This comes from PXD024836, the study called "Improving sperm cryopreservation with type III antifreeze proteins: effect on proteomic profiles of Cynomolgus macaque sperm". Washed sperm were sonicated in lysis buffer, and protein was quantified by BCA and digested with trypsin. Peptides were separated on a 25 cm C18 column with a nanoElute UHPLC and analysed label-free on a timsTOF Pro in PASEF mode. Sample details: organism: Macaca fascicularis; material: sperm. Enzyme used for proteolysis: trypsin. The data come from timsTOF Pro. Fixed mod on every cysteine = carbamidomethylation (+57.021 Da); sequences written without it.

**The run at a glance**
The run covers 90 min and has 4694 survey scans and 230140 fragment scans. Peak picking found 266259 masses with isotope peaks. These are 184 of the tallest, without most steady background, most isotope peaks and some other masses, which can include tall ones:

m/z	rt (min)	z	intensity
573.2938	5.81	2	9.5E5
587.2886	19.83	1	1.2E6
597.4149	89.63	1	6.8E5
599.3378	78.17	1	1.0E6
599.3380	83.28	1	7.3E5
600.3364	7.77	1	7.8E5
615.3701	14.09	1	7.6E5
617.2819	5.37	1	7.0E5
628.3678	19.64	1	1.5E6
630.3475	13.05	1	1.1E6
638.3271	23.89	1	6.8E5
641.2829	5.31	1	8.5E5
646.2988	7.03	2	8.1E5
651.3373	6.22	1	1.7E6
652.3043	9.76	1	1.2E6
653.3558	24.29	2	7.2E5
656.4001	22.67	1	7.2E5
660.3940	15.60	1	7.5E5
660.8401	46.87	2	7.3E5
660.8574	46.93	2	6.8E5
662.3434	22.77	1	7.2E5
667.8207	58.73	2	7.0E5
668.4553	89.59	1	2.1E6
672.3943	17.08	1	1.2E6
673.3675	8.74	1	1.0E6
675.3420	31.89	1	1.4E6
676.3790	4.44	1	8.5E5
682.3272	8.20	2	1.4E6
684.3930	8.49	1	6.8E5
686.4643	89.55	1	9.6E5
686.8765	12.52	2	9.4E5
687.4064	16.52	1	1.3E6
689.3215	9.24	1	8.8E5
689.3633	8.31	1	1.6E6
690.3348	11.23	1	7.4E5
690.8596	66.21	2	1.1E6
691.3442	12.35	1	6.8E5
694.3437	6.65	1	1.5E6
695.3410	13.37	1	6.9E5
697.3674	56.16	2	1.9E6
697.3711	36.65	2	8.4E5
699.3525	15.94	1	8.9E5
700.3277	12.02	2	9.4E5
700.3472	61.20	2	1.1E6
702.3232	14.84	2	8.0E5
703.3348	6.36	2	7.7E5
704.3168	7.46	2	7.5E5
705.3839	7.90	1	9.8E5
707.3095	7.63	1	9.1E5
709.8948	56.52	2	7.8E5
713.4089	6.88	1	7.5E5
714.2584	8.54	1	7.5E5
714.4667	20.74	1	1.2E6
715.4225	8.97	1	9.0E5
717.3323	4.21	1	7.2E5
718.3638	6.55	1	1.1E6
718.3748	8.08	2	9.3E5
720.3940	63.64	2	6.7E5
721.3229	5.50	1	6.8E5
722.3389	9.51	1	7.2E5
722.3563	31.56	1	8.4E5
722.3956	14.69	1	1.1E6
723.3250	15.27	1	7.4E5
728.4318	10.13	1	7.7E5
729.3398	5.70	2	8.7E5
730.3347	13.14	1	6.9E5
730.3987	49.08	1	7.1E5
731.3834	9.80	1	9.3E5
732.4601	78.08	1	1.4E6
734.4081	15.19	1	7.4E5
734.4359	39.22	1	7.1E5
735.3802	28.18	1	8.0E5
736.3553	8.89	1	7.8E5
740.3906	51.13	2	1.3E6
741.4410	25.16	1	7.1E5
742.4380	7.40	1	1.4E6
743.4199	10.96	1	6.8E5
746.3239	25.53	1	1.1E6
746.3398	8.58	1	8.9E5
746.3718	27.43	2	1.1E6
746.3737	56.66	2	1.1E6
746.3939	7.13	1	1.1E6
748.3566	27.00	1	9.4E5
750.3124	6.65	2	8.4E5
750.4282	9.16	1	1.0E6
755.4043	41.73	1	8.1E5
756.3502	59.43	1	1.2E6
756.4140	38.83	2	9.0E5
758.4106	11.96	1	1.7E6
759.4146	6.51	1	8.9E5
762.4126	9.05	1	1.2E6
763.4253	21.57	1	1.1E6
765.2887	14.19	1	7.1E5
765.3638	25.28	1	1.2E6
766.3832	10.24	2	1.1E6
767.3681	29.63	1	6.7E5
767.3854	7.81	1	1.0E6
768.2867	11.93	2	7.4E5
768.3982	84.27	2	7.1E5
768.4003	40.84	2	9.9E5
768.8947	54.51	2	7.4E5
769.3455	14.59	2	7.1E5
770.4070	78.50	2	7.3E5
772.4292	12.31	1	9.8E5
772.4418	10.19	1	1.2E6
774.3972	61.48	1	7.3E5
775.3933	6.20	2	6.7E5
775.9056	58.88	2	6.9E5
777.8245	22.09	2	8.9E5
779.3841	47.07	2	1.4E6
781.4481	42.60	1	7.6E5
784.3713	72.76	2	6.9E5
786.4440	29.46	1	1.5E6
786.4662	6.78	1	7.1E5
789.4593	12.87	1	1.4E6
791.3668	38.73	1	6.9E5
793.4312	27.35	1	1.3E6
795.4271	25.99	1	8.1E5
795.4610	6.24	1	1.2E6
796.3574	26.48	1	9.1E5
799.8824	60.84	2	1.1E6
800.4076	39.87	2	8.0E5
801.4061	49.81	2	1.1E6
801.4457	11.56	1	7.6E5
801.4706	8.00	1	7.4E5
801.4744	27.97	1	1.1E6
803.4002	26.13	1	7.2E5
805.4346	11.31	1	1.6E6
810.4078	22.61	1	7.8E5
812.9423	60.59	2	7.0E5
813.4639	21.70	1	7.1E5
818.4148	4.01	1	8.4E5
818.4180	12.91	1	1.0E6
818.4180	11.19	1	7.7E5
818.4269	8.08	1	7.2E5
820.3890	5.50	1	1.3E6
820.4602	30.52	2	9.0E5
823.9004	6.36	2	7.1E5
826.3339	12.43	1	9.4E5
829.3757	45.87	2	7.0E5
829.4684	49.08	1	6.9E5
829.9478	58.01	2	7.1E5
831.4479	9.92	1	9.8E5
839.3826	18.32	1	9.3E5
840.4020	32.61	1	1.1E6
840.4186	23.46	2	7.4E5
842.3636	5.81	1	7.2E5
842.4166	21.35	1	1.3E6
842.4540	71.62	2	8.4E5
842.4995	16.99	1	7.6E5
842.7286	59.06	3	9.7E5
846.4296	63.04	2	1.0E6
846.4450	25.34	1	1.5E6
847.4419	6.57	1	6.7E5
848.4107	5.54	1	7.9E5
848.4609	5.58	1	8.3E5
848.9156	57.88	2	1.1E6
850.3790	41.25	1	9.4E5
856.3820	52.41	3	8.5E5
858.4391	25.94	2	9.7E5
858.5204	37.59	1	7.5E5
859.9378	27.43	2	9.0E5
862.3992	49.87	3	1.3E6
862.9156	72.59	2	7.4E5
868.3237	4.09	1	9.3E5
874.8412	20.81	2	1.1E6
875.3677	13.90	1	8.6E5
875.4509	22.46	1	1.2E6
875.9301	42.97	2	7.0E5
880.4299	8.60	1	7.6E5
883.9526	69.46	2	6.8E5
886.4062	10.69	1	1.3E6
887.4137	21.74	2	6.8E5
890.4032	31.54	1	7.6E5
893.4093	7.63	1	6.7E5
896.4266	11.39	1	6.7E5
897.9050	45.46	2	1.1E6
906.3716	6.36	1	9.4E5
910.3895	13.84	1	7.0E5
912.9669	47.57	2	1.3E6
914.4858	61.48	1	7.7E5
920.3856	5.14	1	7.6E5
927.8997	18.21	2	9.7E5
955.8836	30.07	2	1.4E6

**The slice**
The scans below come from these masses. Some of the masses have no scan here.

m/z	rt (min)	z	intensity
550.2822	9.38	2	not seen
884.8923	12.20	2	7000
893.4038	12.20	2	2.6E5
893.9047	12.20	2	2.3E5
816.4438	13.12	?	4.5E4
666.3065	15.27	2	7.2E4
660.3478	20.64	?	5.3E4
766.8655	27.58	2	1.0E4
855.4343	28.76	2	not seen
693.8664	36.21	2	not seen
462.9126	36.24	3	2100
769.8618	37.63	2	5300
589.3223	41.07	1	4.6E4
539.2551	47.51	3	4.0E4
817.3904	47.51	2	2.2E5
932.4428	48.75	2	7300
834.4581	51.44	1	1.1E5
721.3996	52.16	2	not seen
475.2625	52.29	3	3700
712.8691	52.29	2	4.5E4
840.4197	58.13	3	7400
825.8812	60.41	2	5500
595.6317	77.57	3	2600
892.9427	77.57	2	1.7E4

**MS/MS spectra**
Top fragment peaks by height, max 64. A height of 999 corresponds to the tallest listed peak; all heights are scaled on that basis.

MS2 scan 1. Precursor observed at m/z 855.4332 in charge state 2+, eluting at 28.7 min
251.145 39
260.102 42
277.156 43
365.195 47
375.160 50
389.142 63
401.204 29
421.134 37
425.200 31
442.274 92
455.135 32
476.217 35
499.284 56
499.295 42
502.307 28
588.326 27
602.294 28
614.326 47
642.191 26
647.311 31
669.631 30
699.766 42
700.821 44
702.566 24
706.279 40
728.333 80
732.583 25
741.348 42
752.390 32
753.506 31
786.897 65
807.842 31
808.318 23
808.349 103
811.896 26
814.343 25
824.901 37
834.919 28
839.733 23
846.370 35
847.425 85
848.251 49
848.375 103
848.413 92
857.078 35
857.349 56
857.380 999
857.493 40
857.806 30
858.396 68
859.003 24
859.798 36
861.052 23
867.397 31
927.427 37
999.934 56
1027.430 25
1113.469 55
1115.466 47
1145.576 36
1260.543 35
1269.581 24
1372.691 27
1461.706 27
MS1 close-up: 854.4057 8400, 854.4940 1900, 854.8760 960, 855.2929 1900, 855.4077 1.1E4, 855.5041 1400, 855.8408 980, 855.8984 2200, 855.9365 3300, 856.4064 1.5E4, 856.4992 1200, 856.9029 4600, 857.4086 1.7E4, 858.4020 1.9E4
Fragment ions:
ion	m/z
y4	442.274
y13	1372.691
y15++ +IS	786.897
b2 +HI	251.145
b8	814.343
b9 +L	927.427
Sequences that fit:
- HISSGATCLNNIPGIR (probable)

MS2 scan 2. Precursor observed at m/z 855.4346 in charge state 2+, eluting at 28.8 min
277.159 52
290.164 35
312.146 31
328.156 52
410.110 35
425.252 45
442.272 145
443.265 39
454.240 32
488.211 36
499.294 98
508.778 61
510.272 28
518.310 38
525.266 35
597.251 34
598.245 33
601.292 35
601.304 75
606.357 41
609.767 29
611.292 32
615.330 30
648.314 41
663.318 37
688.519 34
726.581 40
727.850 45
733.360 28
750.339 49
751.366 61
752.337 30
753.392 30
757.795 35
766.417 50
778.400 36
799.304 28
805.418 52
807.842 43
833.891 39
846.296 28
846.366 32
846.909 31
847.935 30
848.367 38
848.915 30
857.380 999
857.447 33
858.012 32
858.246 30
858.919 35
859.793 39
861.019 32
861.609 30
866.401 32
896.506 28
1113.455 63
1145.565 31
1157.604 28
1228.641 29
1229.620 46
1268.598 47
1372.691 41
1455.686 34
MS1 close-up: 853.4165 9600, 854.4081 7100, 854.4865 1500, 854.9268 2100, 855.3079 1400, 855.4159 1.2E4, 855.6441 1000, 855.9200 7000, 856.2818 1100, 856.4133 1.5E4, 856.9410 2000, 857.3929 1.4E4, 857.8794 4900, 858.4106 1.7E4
Fragment ions:
ion	m/z
y4	442.272
y10	1157.604
y11 +A	1228.641
y13 +SG	1372.691
b12	1268.598
y4-NH3	425.252
y7-NH3	766.417
y15-NH3++	778.400
Sequences that fit:
- HISSGATCLNNIPGIR (probable)

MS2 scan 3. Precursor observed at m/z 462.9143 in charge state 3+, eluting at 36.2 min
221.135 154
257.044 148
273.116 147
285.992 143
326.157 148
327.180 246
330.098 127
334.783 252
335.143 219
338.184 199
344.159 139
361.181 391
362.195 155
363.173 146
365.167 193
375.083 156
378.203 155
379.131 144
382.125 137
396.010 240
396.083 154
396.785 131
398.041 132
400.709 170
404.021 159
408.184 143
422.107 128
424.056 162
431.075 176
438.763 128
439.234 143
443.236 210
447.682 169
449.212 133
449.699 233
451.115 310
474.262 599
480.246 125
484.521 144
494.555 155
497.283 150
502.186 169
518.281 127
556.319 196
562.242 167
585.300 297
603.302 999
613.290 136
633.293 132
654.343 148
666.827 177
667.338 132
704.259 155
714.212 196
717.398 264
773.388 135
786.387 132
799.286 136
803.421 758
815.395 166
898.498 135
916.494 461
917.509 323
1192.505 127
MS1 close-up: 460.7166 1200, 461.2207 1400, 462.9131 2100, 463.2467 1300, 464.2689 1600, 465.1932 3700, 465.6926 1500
Fragment ions:
ion	m/z
y3 +ADR	361.181
y4 +L	474.262
y5 +E	603.302
y7 +SL	803.421
y8 +L	916.494
y2-NH3	273.116
y3-NH3	344.159
y5-H2O	585.300
y7-NH3	786.387
y8-H2O	898.498
y9-H2O++	518.281
b6-H2O++	327.180
Sequences that fit:
- VFSHLSLELADR (probable)

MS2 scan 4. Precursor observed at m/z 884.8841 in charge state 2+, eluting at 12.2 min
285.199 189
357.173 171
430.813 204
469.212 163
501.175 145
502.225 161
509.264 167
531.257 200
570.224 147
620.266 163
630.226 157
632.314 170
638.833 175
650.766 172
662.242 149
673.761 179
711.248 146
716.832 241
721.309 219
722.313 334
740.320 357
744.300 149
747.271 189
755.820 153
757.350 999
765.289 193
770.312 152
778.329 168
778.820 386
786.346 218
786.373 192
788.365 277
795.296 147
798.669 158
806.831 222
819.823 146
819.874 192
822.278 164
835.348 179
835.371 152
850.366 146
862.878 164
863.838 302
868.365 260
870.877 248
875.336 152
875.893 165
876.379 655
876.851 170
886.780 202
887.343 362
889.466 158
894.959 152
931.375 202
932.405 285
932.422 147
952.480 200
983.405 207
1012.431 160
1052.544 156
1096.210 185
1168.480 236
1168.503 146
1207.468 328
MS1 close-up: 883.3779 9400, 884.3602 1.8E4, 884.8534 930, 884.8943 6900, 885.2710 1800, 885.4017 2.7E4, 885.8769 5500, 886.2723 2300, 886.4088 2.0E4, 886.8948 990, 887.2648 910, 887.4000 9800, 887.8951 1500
Fragment ions:
ion	m/z
y7	757.350
y9 +N(-nh3)E	983.405
y11 +GQ	1168.503
y15++	778.820
b8	786.373
b10 +N(-nh3)E	1012.431
y7-NH3	740.320
y15-NH3++	770.312
y16-NH3++	819.823
b12-NH3	1207.468
prec-H2O++	875.893
prec-NH3++	876.379
int. VAGE	357.173
Sequences that fit:
- LVAGEMGQN(-nh3)EPDQGGQR (unlikely)
- LVAGEMGQNEPDQ(-nh3)GGQR (unlikely)
- LVAGEMGQNEPDQGGQ(-nh3)R (unlikely)

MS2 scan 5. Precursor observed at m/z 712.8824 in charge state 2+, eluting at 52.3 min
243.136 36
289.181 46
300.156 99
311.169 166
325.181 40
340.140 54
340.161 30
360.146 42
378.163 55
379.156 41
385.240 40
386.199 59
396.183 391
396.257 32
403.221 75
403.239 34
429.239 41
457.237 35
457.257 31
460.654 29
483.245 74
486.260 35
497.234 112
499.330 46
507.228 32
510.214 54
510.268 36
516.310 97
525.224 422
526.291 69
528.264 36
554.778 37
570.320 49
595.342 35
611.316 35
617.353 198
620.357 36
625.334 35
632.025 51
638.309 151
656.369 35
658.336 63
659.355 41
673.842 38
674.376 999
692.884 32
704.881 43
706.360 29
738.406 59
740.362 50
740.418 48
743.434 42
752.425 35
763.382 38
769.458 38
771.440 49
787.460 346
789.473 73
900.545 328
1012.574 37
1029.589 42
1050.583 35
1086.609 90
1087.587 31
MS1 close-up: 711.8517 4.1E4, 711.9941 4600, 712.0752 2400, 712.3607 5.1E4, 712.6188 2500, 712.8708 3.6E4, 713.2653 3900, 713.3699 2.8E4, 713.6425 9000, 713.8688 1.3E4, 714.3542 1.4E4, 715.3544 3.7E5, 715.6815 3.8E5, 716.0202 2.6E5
Fragment ions:
ion	m/z
y3 +AAK	289.181
y4 +N	403.221
y5 +L	516.310
y6 +T	617.353
y7 +G	674.376
y8 +I	787.460
y9 +L	900.545
y10 +E	1029.589
y11 +G	1086.609
b4	396.183
b5 +E	525.224
b6 +L	638.309
y4-NH3	386.199
y7-H2O	656.369
y8-H2O	769.458
b4-NH3	379.156
a3	311.169
a5	497.234
int. LIGT	385.240
Sequences that fit:
- (pyro)-QNLGELIGTLNAAK (confident)

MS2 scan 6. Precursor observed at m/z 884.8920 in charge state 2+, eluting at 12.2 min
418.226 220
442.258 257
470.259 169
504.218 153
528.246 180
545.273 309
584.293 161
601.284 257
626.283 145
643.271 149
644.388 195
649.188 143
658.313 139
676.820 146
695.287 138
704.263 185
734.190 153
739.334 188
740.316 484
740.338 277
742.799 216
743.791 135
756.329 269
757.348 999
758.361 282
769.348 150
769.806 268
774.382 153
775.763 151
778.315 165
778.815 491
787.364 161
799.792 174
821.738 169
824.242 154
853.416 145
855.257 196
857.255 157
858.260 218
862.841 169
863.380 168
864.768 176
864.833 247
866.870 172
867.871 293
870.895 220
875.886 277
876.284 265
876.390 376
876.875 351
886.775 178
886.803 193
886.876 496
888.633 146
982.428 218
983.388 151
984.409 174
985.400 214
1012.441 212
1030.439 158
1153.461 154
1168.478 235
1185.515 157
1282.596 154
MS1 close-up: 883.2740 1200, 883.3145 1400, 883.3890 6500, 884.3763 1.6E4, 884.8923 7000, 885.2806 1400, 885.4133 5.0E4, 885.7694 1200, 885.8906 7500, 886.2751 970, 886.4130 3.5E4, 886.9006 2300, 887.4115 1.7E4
Fragment ions:
ion	m/z
y5	545.273
y7 +PD	757.348
y11	1168.478
y15++	778.815
b5	470.259
b6 +M	601.284
b7 +G	658.313
b8 +Q(-nh3)	769.348
b10 +NE	1012.441
y5-NH3	528.246
y6-NH3	643.271
y7-H2O	739.334
y7-NH3	740.338
y9-H2O	982.428
y9-NH3	983.388
y15-H2O++	769.806
a5	442.258
prec-H2O++	875.886
prec-NH3++	876.390
Sequences that fit:
- LVAGEMGQ(-nh3)NEPDQGGQR (unlikely)
- LVAGEMGQN(-nh3)EPDQGGQR (unlikely)

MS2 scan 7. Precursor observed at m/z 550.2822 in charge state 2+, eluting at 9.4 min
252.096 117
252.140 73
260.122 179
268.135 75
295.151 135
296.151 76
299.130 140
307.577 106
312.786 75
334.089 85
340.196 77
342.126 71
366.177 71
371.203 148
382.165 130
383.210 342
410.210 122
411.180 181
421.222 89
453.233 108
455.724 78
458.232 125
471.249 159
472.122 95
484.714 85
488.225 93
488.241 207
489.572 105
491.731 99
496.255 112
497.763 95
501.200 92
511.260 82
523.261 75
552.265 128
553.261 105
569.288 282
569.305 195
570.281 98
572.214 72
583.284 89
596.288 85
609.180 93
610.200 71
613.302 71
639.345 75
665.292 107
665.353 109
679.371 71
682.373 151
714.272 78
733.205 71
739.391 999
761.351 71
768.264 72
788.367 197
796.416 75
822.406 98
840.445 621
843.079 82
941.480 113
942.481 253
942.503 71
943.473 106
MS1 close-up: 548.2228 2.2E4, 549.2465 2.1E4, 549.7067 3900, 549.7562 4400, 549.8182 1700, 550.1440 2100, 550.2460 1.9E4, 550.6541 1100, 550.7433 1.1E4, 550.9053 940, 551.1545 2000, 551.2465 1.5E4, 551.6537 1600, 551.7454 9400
Fragment ions:
ion	m/z
y3 +AHR	383.210
y4 +W	569.288
y5 +L	682.373
y6 +G	739.391
y7 +T	840.445
y8 +T	941.480
y8++	471.249
b3 +SAT	260.122
y2-NH3	295.151
y4-NH3	552.265
y5-NH3	665.353
y9-H2O++	497.763
int. LWA	371.203
Sequences that fit:
- SATTGLWAHR (confident)

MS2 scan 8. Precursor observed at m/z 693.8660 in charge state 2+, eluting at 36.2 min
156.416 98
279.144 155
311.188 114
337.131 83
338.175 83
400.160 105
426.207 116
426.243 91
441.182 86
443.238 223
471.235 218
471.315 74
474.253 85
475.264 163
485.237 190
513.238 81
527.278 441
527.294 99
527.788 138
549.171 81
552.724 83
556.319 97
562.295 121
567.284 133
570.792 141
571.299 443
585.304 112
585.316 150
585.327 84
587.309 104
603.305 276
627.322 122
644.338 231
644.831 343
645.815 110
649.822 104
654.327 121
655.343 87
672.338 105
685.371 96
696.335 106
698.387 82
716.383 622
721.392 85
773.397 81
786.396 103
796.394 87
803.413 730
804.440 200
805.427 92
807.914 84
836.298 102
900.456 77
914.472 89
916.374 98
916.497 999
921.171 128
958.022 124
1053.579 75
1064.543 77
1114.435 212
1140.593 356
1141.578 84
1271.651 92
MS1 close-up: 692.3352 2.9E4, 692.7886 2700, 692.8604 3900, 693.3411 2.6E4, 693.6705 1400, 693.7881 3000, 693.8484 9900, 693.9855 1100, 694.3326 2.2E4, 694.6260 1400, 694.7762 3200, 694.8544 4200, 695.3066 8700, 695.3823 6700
The same neutral mass as scan 3, at another charge and at about the same time. The peaks in common include scan 3's y5, y7 and y8.
Fragment ions:
ion	m/z
y5	603.305
y6 +L	716.383
y7 +S	803.413
y8 +L	916.497
y9 +H	1053.579
y9++	527.294
y10 +S	1140.593
y10++	570.792
y11++ +F	644.338
b4	471.235
y5-H2O	585.304
y6-H2O	698.387
y7-NH3	786.396
y10-NH3++	562.295
a4	443.238
prec-NH3++	685.371
Sequences that fit:
- VFSHLSLELADR (confident)

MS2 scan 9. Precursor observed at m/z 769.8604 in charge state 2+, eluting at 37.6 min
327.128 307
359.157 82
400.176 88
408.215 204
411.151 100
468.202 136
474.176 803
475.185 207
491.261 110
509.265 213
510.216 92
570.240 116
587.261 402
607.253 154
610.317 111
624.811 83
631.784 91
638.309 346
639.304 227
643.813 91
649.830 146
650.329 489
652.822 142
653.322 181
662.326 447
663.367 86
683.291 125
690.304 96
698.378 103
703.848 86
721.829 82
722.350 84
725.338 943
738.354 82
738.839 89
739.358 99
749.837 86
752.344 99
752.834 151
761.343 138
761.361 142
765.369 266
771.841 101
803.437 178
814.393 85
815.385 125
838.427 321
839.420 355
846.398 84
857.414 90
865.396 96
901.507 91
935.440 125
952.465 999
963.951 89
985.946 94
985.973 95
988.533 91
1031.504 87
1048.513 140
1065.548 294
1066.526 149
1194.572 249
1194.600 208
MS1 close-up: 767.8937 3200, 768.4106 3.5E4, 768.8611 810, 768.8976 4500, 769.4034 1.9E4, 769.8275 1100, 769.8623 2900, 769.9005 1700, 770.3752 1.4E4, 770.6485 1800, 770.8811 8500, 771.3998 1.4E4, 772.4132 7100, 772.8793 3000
Fragment ions:
ion	m/z
y3 +FNK	408.215
y4 +T	509.265
y5 +E	638.309
y6 +S	725.338
y7 +L	838.427
y8 +N	952.465
y9 +L	1065.548
y10 +E	1194.600
b4	474.176
b5 +L	587.261
b7 +NL	814.393
y4-H2O	491.261
y8-NH3	935.440
y9-NH3	1048.513
y11-H2O++	652.822
y11-NH3++	653.322
y12-NH3++	703.848
b3-H2O	327.128
b5-NH3	570.240
b6-H2O	683.291
prec-NH3++	761.361
Sequences that fit:
- DTQELNLSETFNK (confident)

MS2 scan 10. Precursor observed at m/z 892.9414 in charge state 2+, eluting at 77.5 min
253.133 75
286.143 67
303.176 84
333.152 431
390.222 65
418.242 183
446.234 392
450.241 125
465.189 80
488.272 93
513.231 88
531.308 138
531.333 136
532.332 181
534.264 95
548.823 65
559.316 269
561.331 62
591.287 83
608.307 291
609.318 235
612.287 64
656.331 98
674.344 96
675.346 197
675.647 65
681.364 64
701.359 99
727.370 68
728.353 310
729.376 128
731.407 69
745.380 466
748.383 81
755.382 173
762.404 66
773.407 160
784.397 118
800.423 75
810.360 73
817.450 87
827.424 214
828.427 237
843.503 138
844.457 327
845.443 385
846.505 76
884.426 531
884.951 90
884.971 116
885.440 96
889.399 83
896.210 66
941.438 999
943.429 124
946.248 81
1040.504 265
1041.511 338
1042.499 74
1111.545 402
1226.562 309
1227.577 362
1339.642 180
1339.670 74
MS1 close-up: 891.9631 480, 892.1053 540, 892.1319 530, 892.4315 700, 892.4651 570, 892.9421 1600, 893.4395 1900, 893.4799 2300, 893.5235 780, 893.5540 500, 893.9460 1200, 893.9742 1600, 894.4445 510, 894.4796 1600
Fragment ions:
ion	m/z
y2 +QR	303.176
y3 +F	450.241
y5 +GT	608.307
y6 +F	755.382
y7 +E	884.426
y8 +G	941.438
y9 +V	1040.504
y10 +A	1111.545
y11 +D	1226.562
y12 +L	1339.670
b3 +FAN	333.152
b4 +L	446.234
b5 +L	559.316
b6 +D	674.344
b7 +A	745.380
b8 +V	844.457
y2-NH3	286.143
y4-NH3	534.264
y5-NH3	591.287
b6-H2O	656.331
b7-H2O	727.370
b7-NH3	728.353
b8-NH3	827.424
a4	418.242
y9 M+1	1041.511
Sequences that fit:
- FANLLDAVGEFGTFQR (confident)

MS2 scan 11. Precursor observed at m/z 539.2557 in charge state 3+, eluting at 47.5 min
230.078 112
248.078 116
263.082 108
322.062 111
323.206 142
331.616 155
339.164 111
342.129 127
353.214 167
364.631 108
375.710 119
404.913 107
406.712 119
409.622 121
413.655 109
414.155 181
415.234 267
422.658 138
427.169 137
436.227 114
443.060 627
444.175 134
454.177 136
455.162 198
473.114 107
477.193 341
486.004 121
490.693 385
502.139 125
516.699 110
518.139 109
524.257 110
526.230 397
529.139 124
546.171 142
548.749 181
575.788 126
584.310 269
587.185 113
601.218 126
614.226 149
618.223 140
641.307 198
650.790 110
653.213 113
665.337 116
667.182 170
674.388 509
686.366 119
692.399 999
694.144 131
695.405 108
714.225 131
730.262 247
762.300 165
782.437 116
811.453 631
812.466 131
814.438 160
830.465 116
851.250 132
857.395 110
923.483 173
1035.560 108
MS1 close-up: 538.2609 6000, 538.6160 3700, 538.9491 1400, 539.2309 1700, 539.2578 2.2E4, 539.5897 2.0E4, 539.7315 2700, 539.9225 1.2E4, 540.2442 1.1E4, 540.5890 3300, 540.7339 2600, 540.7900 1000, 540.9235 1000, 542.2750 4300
Fragment ions:
ion	m/z
y6	674.388
y7 +H	811.453
y10++ +DLQ	584.310
y9-NH3	1035.560
b5-H2O	546.171
Sequences that fit:
- GEMMDLQHGS(-h2o)LFLR (unlikely)
- GEMMD(-h2o)LQHGSLFLR (unlikely)

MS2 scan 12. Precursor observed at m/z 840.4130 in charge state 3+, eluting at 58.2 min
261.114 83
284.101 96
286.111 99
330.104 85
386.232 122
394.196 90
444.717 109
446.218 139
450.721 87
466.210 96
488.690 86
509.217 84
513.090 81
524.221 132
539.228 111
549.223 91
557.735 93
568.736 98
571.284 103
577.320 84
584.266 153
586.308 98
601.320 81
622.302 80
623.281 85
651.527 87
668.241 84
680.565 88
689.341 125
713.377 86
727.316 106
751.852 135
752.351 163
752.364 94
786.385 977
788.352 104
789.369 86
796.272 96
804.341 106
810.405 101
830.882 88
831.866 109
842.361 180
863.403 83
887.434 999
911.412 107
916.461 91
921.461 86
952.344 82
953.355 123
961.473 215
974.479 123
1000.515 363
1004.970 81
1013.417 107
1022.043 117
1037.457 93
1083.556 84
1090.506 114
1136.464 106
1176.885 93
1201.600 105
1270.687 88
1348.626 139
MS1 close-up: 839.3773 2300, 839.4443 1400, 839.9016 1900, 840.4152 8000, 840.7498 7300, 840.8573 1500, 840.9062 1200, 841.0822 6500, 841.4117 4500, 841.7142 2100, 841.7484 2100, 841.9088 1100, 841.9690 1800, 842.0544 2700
Fragment ions:
ion	m/z
y6	689.341
y7 +P	786.385
y8 +T	887.434
y9 +I	1000.515
y10++ +K(carb)	586.308
y11 +V	1270.687
b9	952.344
b11 +IA	1136.464
b13 +LV	1348.626
b14-NH3++	751.852
b14-NH3++ M+1	752.351
Sequences that fit:
- YNSATEGNDIALVK(carb)ITPPISCGR (possible)

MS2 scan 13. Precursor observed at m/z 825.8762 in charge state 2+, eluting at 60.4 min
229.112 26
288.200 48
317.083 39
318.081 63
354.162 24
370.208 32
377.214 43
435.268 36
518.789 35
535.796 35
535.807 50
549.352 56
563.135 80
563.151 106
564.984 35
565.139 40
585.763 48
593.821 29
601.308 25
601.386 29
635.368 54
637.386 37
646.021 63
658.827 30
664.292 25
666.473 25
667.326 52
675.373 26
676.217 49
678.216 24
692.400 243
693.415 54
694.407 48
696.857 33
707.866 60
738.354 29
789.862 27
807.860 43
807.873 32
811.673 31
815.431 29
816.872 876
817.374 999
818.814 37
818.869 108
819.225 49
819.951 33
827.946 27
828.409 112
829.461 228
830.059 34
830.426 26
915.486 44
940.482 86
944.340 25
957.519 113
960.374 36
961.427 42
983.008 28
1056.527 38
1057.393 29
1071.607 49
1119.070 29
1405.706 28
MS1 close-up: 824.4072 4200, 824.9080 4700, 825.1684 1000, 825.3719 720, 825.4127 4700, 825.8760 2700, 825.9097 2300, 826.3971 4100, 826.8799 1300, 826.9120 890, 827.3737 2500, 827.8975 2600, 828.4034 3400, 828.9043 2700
Fragment ions: none
Sequences that fit: no reliable match

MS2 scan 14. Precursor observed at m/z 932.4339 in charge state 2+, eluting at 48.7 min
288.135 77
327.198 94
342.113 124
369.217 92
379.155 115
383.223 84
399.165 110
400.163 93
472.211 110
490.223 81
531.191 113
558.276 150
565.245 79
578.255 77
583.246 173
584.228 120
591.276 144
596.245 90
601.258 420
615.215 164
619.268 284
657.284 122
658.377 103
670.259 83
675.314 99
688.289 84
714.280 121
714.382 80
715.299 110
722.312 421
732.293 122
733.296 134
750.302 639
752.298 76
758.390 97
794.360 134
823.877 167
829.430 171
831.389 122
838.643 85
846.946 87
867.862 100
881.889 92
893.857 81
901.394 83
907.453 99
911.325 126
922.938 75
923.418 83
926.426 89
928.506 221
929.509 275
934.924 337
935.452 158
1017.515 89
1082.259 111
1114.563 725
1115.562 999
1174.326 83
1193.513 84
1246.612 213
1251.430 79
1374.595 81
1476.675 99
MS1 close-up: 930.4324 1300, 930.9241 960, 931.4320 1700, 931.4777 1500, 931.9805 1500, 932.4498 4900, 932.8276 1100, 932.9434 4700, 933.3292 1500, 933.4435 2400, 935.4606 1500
Fragment ions:
ion	m/z
y7	758.390
y8 +A	829.430
y10 +ST	1017.515
y11 +P	1114.563
y15++	831.389
b4	490.223
b5 +E	619.268
b6 +M	750.302
b11	1193.513
b4-H2O	472.211
b5-H2O	601.258
b6-H2O	732.293
b14-H2O	1476.675
a6	722.312
prec-H2O++	923.418
y11 M+1	1115.562
Sequences that fit:
- TTWTEMPSTASTLSTIH (confident)

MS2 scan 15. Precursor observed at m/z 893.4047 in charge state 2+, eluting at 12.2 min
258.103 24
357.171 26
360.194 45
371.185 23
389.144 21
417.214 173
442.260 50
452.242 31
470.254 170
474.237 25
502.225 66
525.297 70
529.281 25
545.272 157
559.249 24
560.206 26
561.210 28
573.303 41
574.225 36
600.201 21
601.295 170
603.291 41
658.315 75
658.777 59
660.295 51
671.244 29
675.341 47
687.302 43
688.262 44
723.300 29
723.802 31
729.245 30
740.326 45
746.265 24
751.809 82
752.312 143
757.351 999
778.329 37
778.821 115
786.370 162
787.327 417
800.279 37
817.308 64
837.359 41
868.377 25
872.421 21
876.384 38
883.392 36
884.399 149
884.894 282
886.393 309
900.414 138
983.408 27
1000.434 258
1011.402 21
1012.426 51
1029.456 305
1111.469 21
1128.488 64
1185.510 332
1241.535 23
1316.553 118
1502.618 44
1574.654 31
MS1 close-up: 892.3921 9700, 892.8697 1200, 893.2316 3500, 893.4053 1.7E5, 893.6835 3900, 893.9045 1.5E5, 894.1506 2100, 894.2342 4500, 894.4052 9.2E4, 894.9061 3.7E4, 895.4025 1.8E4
Fragment ions:
ion	m/z
y3 +GQR	360.194
y4 +G	417.214
y5 +Q	545.272
y6 +D	660.295
y7 +P	757.351
y8 +E	886.393
y9 +N	1000.434
y10 +Q	1128.488
y11 +G	1185.510
y12 +M	1316.553
y12++	658.777
y13++ +E	723.300
y14 +G	1502.618
y14++	751.809
y15++ +A	787.327
b5	470.254
b6 +M	601.295
b7 +G	658.315
b8 +Q	786.370
b9 +N	900.414
b10 +E	1029.456
b12 +PD	1241.535
y7-NH3	740.326
y8-H2O	868.377
y9-NH3	983.408
y10-NH3	1111.469
y15-H2O++	778.329
y15-NH3++	778.821
b5-H2O	452.242
b9-NH3	883.392
b10-NH3	1012.426
a5	442.260
a6	573.303
a9	872.421
prec-H2O++	884.399
prec-NH3++	884.894
int. AGE	258.103
int. VAGE	357.171
int. AGEM	389.144
y13++ M+1	723.802
y14++ M+1	752.312
Sequences that fit:
- LVAGEMGQNEPDQGGQR (confident)

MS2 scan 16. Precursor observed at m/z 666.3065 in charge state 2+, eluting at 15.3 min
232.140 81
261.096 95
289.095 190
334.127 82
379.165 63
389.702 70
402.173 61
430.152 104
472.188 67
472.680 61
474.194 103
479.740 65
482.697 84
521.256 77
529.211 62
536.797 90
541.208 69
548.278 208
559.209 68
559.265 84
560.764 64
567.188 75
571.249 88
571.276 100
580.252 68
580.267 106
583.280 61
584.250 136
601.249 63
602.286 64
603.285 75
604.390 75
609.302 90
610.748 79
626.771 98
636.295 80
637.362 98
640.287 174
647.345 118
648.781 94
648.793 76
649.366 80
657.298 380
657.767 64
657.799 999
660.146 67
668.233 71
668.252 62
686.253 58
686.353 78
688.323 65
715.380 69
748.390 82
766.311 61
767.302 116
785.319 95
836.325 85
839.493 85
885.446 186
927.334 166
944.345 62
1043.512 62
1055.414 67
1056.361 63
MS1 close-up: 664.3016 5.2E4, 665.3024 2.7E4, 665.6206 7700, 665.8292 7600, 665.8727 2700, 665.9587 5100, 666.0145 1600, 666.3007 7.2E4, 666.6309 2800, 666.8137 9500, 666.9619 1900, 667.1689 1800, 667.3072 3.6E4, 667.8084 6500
Fragment ions:
ion	m/z
y4	548.278
y5 +V	647.345
y6 +T	748.390
y7 +H	885.446
y9 +GT	1043.512
b2 +QC	289.095
b8++	472.680
b5-NH3	567.188
b6-NH3	668.233
b6-H2O++	334.127
b7-H2O	766.311
b7-NH3	767.302
b8-NH3	927.334
b10-H2O++	584.250
a2	261.096
prec-H2O++	657.298
int. CQL	402.173
Sequences that fit:
- QCGTHTVCQLK (confident)

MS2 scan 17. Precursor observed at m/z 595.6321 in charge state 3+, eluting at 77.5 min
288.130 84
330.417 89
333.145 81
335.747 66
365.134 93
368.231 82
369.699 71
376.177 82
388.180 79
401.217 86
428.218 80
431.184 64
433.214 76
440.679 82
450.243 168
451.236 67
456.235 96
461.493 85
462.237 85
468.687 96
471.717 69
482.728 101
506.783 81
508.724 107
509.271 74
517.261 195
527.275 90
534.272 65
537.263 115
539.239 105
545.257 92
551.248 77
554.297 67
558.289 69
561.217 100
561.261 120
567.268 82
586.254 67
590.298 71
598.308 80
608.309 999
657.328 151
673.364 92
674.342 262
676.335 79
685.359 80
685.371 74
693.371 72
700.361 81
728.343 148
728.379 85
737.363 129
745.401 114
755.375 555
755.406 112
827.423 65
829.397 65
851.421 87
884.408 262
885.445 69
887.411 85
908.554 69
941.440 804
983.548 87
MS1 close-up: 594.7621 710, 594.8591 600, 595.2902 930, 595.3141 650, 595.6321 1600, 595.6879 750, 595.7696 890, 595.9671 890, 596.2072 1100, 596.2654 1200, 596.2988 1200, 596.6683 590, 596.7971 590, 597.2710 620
The same neutral mass as scan 10, at another charge and at about the same time. Recurring here: that scan's b6, y3, y5, y6, y7 and y8.
Fragment ions:
ion	m/z
y3 +FQR	450.243
y5 +GT	608.309
y6 +F	755.375
y7 +E	884.408
y8 +G	941.440
b6	674.342
y3-NH3	433.214
y4-NH3	534.272
y5-H2O	590.298
y6-H2O	737.363
b4-H2O	428.218
b6-NH3	657.328
b7-NH3	728.343
b8-NH3	827.423
Sequences that fit:
- FANLLDAVGEFGTFQR (probable)

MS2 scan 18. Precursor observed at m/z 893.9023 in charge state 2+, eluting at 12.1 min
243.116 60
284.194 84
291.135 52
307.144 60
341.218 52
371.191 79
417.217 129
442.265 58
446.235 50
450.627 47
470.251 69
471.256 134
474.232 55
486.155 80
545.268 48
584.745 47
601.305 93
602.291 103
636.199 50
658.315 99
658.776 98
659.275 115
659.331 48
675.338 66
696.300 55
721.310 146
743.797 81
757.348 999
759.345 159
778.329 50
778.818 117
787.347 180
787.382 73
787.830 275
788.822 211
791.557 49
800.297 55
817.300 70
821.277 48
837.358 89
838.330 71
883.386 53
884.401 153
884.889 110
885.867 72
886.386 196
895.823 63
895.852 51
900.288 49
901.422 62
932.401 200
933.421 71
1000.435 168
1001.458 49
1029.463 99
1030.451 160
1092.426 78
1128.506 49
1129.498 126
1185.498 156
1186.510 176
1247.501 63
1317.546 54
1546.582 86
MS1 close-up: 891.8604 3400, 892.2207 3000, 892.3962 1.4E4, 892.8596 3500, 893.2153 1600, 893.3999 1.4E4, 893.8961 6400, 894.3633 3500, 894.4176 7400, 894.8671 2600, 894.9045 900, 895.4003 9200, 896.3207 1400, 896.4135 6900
Against scan 15, the neutral mass is about 1.00 Da heavier. Recurring here: scan 15's b6, b7, y4, y7, y8 and y9. Moved by the same mass: scan 15's b9 to 901.422, b10 to 1030.451, y10 to 1129.498, y11 to 1186.510, y12 to 1317.546.
Fragment ions:
ion	m/z
y4	417.217
y7 +PDQ	757.348
y8 +E	886.386
y9 +N	1000.435
y10 +Q(deam)	1129.498
y11 +G	1186.510
y12 +M	1317.546
y12++	659.275
y15++ +AGE	787.830
y16++ +V	837.358
b3 +LVA	284.194
b4 +G	341.218
b6 +EM	601.305
b7 +G	658.315
b9 +Q(deam)N	901.422
b10 +E	1030.451
y11-H2O++	584.745
y14-NH3++	743.797
y15-H2O++	778.818
b9-H2O	883.386
prec-H2O++	884.889
Sequences that fit:
- LVAGEMGQ(deam)NEPDQGGQR (probable)
- LVAGEMGQN(deam)EPDQGGQR (unlikely)

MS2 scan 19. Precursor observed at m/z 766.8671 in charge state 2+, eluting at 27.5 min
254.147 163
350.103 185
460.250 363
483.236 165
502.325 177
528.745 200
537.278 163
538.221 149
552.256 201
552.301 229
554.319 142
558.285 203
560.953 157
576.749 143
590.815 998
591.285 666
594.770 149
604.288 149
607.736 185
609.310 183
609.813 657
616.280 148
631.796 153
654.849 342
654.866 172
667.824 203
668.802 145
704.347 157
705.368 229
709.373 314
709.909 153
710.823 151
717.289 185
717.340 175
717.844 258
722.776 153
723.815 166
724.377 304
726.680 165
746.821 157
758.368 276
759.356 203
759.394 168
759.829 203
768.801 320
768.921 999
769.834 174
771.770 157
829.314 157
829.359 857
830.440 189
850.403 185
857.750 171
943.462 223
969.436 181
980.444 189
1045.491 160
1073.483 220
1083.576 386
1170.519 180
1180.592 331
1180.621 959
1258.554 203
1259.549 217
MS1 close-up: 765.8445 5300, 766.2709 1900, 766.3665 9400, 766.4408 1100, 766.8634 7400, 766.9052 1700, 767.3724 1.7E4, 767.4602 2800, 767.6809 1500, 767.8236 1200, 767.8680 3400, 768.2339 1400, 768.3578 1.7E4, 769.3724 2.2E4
Fragment ions:
ion	m/z
y4	460.250
y5 +M	591.285
y10++	609.310
b7	829.359
b9 +LM	1073.483
b11 +NA	1258.554
a9	1045.491
b11 M+1	1259.549
Sequences that fit:
- AEDDRIELMNAQK (possible)

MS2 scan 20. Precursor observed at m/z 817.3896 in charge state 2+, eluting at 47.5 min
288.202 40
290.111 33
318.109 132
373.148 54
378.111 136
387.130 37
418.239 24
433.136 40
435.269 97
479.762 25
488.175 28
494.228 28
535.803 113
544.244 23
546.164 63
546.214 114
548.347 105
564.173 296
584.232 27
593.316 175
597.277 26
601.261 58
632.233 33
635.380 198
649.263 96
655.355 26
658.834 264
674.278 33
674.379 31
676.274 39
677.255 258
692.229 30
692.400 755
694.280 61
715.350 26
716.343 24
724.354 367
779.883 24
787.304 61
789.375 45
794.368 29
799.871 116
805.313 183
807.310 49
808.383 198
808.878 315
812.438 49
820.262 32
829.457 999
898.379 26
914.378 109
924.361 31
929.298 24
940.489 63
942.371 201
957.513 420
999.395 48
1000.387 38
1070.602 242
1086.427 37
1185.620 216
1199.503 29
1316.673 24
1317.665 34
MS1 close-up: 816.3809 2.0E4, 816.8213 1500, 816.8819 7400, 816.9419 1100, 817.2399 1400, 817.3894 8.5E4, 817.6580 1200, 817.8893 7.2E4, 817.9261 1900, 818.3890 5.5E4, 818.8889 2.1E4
Fragment ions:
ion	m/z
y2 +LR	288.202
y3 +F	435.269
y4 +L	548.347
y5 +S	635.380
y6 +G	692.400
y7 +H	829.457
y8 +Q	957.513
y9 +L	1070.602
y9++	535.803
y10 +D	1185.620
y10++	593.316
y11 +M	1316.673
y11++	658.834
y12++ +M	724.354
b3 +GEM	318.109
b5 +MD	564.173
b6 +L	677.255
b7 +Q	805.313
b8 +H	942.371
b9 +G	999.395
b10 +S	1086.427
b11 +L	1199.503
y3-NH3	418.239
y7-NH3	812.438
y8-NH3	940.489
y12-H2O++	715.350
b5-H2O	546.164
b7-H2O	787.304
b8-H2O	924.361
a3	290.111
a6	649.263
a8	914.378
prec-H2O++	808.383
prec-NH3++	808.878
int. MMD	378.111
int. DLQH	494.228
y11 M+1	1317.665
Sequences that fit:
- GEMMDLQHGSLFLR (confident)

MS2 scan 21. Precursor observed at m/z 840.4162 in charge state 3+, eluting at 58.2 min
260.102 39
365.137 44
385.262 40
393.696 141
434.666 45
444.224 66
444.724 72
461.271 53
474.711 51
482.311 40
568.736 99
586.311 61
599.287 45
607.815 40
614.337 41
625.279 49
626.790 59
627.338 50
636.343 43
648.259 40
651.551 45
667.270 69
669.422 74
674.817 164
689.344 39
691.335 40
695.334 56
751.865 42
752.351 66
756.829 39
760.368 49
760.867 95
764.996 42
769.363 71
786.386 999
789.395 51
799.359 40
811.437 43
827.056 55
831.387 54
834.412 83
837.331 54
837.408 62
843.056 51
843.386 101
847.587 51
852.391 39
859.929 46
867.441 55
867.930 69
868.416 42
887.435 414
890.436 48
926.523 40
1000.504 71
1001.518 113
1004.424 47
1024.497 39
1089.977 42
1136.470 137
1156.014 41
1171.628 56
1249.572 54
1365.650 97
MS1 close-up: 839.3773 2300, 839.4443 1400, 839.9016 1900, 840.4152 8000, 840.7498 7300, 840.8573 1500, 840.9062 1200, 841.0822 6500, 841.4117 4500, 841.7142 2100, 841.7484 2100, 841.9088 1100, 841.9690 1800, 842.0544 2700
Fragment ions:
ion	m/z
y6	689.344
y7 +P	786.386
y7++	393.696
y8 +T	887.435
y8++	444.224
y9 +I	1000.504
y10 +K(carb)	1171.628
y10++	586.311
b3 +YNS	365.137
b8	837.331
b11 +DIA	1136.470
b12 +L	1249.572
b14++ +VK(carb)	760.368
b16++ +IT	867.441
y7-NH3	769.363
y11-NH3++	627.338
b2-H2O	260.102
b6-H2O	648.259
b14-NH3++	751.865
prec-H2O+++	834.412
y8++ M+1	444.724
Sequences that fit:
- YNSATEGNDIALVK(carb)ITPPISCGR (possible)

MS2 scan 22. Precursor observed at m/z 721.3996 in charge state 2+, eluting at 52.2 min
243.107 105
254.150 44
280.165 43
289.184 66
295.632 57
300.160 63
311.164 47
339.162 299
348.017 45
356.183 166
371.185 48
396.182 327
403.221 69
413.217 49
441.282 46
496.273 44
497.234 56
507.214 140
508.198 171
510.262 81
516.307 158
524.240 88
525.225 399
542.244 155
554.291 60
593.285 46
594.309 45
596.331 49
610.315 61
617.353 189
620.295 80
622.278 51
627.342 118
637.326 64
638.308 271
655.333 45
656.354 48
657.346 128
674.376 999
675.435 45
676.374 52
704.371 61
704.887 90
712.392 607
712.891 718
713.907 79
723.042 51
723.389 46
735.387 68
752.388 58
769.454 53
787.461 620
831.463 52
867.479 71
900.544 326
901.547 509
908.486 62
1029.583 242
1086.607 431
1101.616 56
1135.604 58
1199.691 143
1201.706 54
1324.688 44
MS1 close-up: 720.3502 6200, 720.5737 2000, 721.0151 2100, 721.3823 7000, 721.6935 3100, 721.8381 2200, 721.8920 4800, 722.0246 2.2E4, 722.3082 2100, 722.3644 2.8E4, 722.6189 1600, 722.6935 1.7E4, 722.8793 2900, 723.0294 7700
Against scan 5, the neutral mass is about 17.03 Da heavier. Recurring here: scan 5's y4, y5, y6, y7, y8, y9, y10 and y11. Shifted by that mass: scan 5's b6 to 655.333.
Fragment ions:
ion	m/z
y3 +AAK	289.184
y4 +N	403.221
y5 +L	516.307
y6 +T	617.353
y7 +G	674.376
y8 +I	787.461
y9 +L	900.544
y10 +E	1029.583
y11 +G	1086.607
y12 +L	1199.691
b2 +QN	243.107
b6	655.333
y7-NH3	657.346
y8-H2O	769.454
b3-NH3	339.162
b4-NH3	396.182
b5-H2O	524.240
b5-NH3	525.225
b6-H2O	637.326
b6-NH3	638.308
b11-H2O	1135.604
a6	627.342
prec-H2O++	712.392
prec-NH3++	712.891
Sequences that fit:
- QNLGELIGTLNAAK (confident)

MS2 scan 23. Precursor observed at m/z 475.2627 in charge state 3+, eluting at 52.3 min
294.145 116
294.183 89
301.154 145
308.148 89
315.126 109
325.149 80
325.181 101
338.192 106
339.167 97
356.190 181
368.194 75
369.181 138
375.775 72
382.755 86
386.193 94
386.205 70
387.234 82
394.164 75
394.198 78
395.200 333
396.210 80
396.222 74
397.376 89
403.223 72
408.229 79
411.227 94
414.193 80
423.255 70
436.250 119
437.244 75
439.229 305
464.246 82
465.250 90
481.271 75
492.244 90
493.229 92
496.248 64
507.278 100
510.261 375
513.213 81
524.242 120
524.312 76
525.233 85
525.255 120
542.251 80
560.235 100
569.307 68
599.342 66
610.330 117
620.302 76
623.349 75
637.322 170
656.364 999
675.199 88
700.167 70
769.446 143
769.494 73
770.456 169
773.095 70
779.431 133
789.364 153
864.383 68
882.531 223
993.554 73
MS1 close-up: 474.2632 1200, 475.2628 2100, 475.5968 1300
Fragment ions:
ion	m/z
y4	403.223
y6 +T(-h2o)L	599.342
y7 +G	656.364
y8 +I	769.446
y9 +L	882.531
b3 +QNL	356.190
b5 +GE	542.251
y4-NH3	386.193
y10-H2O	993.554
b3-NH3	339.167
b4-H2O	395.200
b5-H2O	524.242
b6-H2O	637.322
int. NLGE	414.193
Sequences that fit:
- QNLGELIGT(-h2o)LNAAK (unlikely)

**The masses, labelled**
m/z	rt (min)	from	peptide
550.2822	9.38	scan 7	SATTGLWAHR
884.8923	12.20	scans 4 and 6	LVAGEMGQN(-nh3)EPDQGGQR (only a guess)
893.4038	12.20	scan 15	LVAGEMGQNEPDQGGQR
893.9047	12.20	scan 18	LVAGEMGQ(deam)NEPDQGGQR (site uncertain)
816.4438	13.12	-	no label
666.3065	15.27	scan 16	QCGTHTVCQLK
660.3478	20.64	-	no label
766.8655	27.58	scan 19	AEDDRIELMNAQK (only a guess)
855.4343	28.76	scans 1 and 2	HISSGATCLNNIPGIR
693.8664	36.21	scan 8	VFSHLSLELADR
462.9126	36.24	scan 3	VFSHLSLELADR
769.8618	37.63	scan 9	DTQELNLSETFNK
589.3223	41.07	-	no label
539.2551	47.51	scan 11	GEMMDLQHGS(-h2o)LFLR (only a guess)
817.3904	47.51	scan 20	GEMMDLQHGSLFLR
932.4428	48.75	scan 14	TTWTEMPSTASTLSTIH
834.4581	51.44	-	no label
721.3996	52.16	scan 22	QNLGELIGTLNAAK
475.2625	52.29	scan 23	QNLGELIGT(-h2o)LNAAK (only a guess)
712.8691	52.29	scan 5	(pyro)-QNLGELIGTLNAAK
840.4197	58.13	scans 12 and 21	YNSATEGNDIALVK(carb)ITPPISCGR (only a guess)
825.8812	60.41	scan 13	no label
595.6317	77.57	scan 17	FANLLDAVGEFGTFQR
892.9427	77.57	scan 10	FANLLDAVGEFGTFQR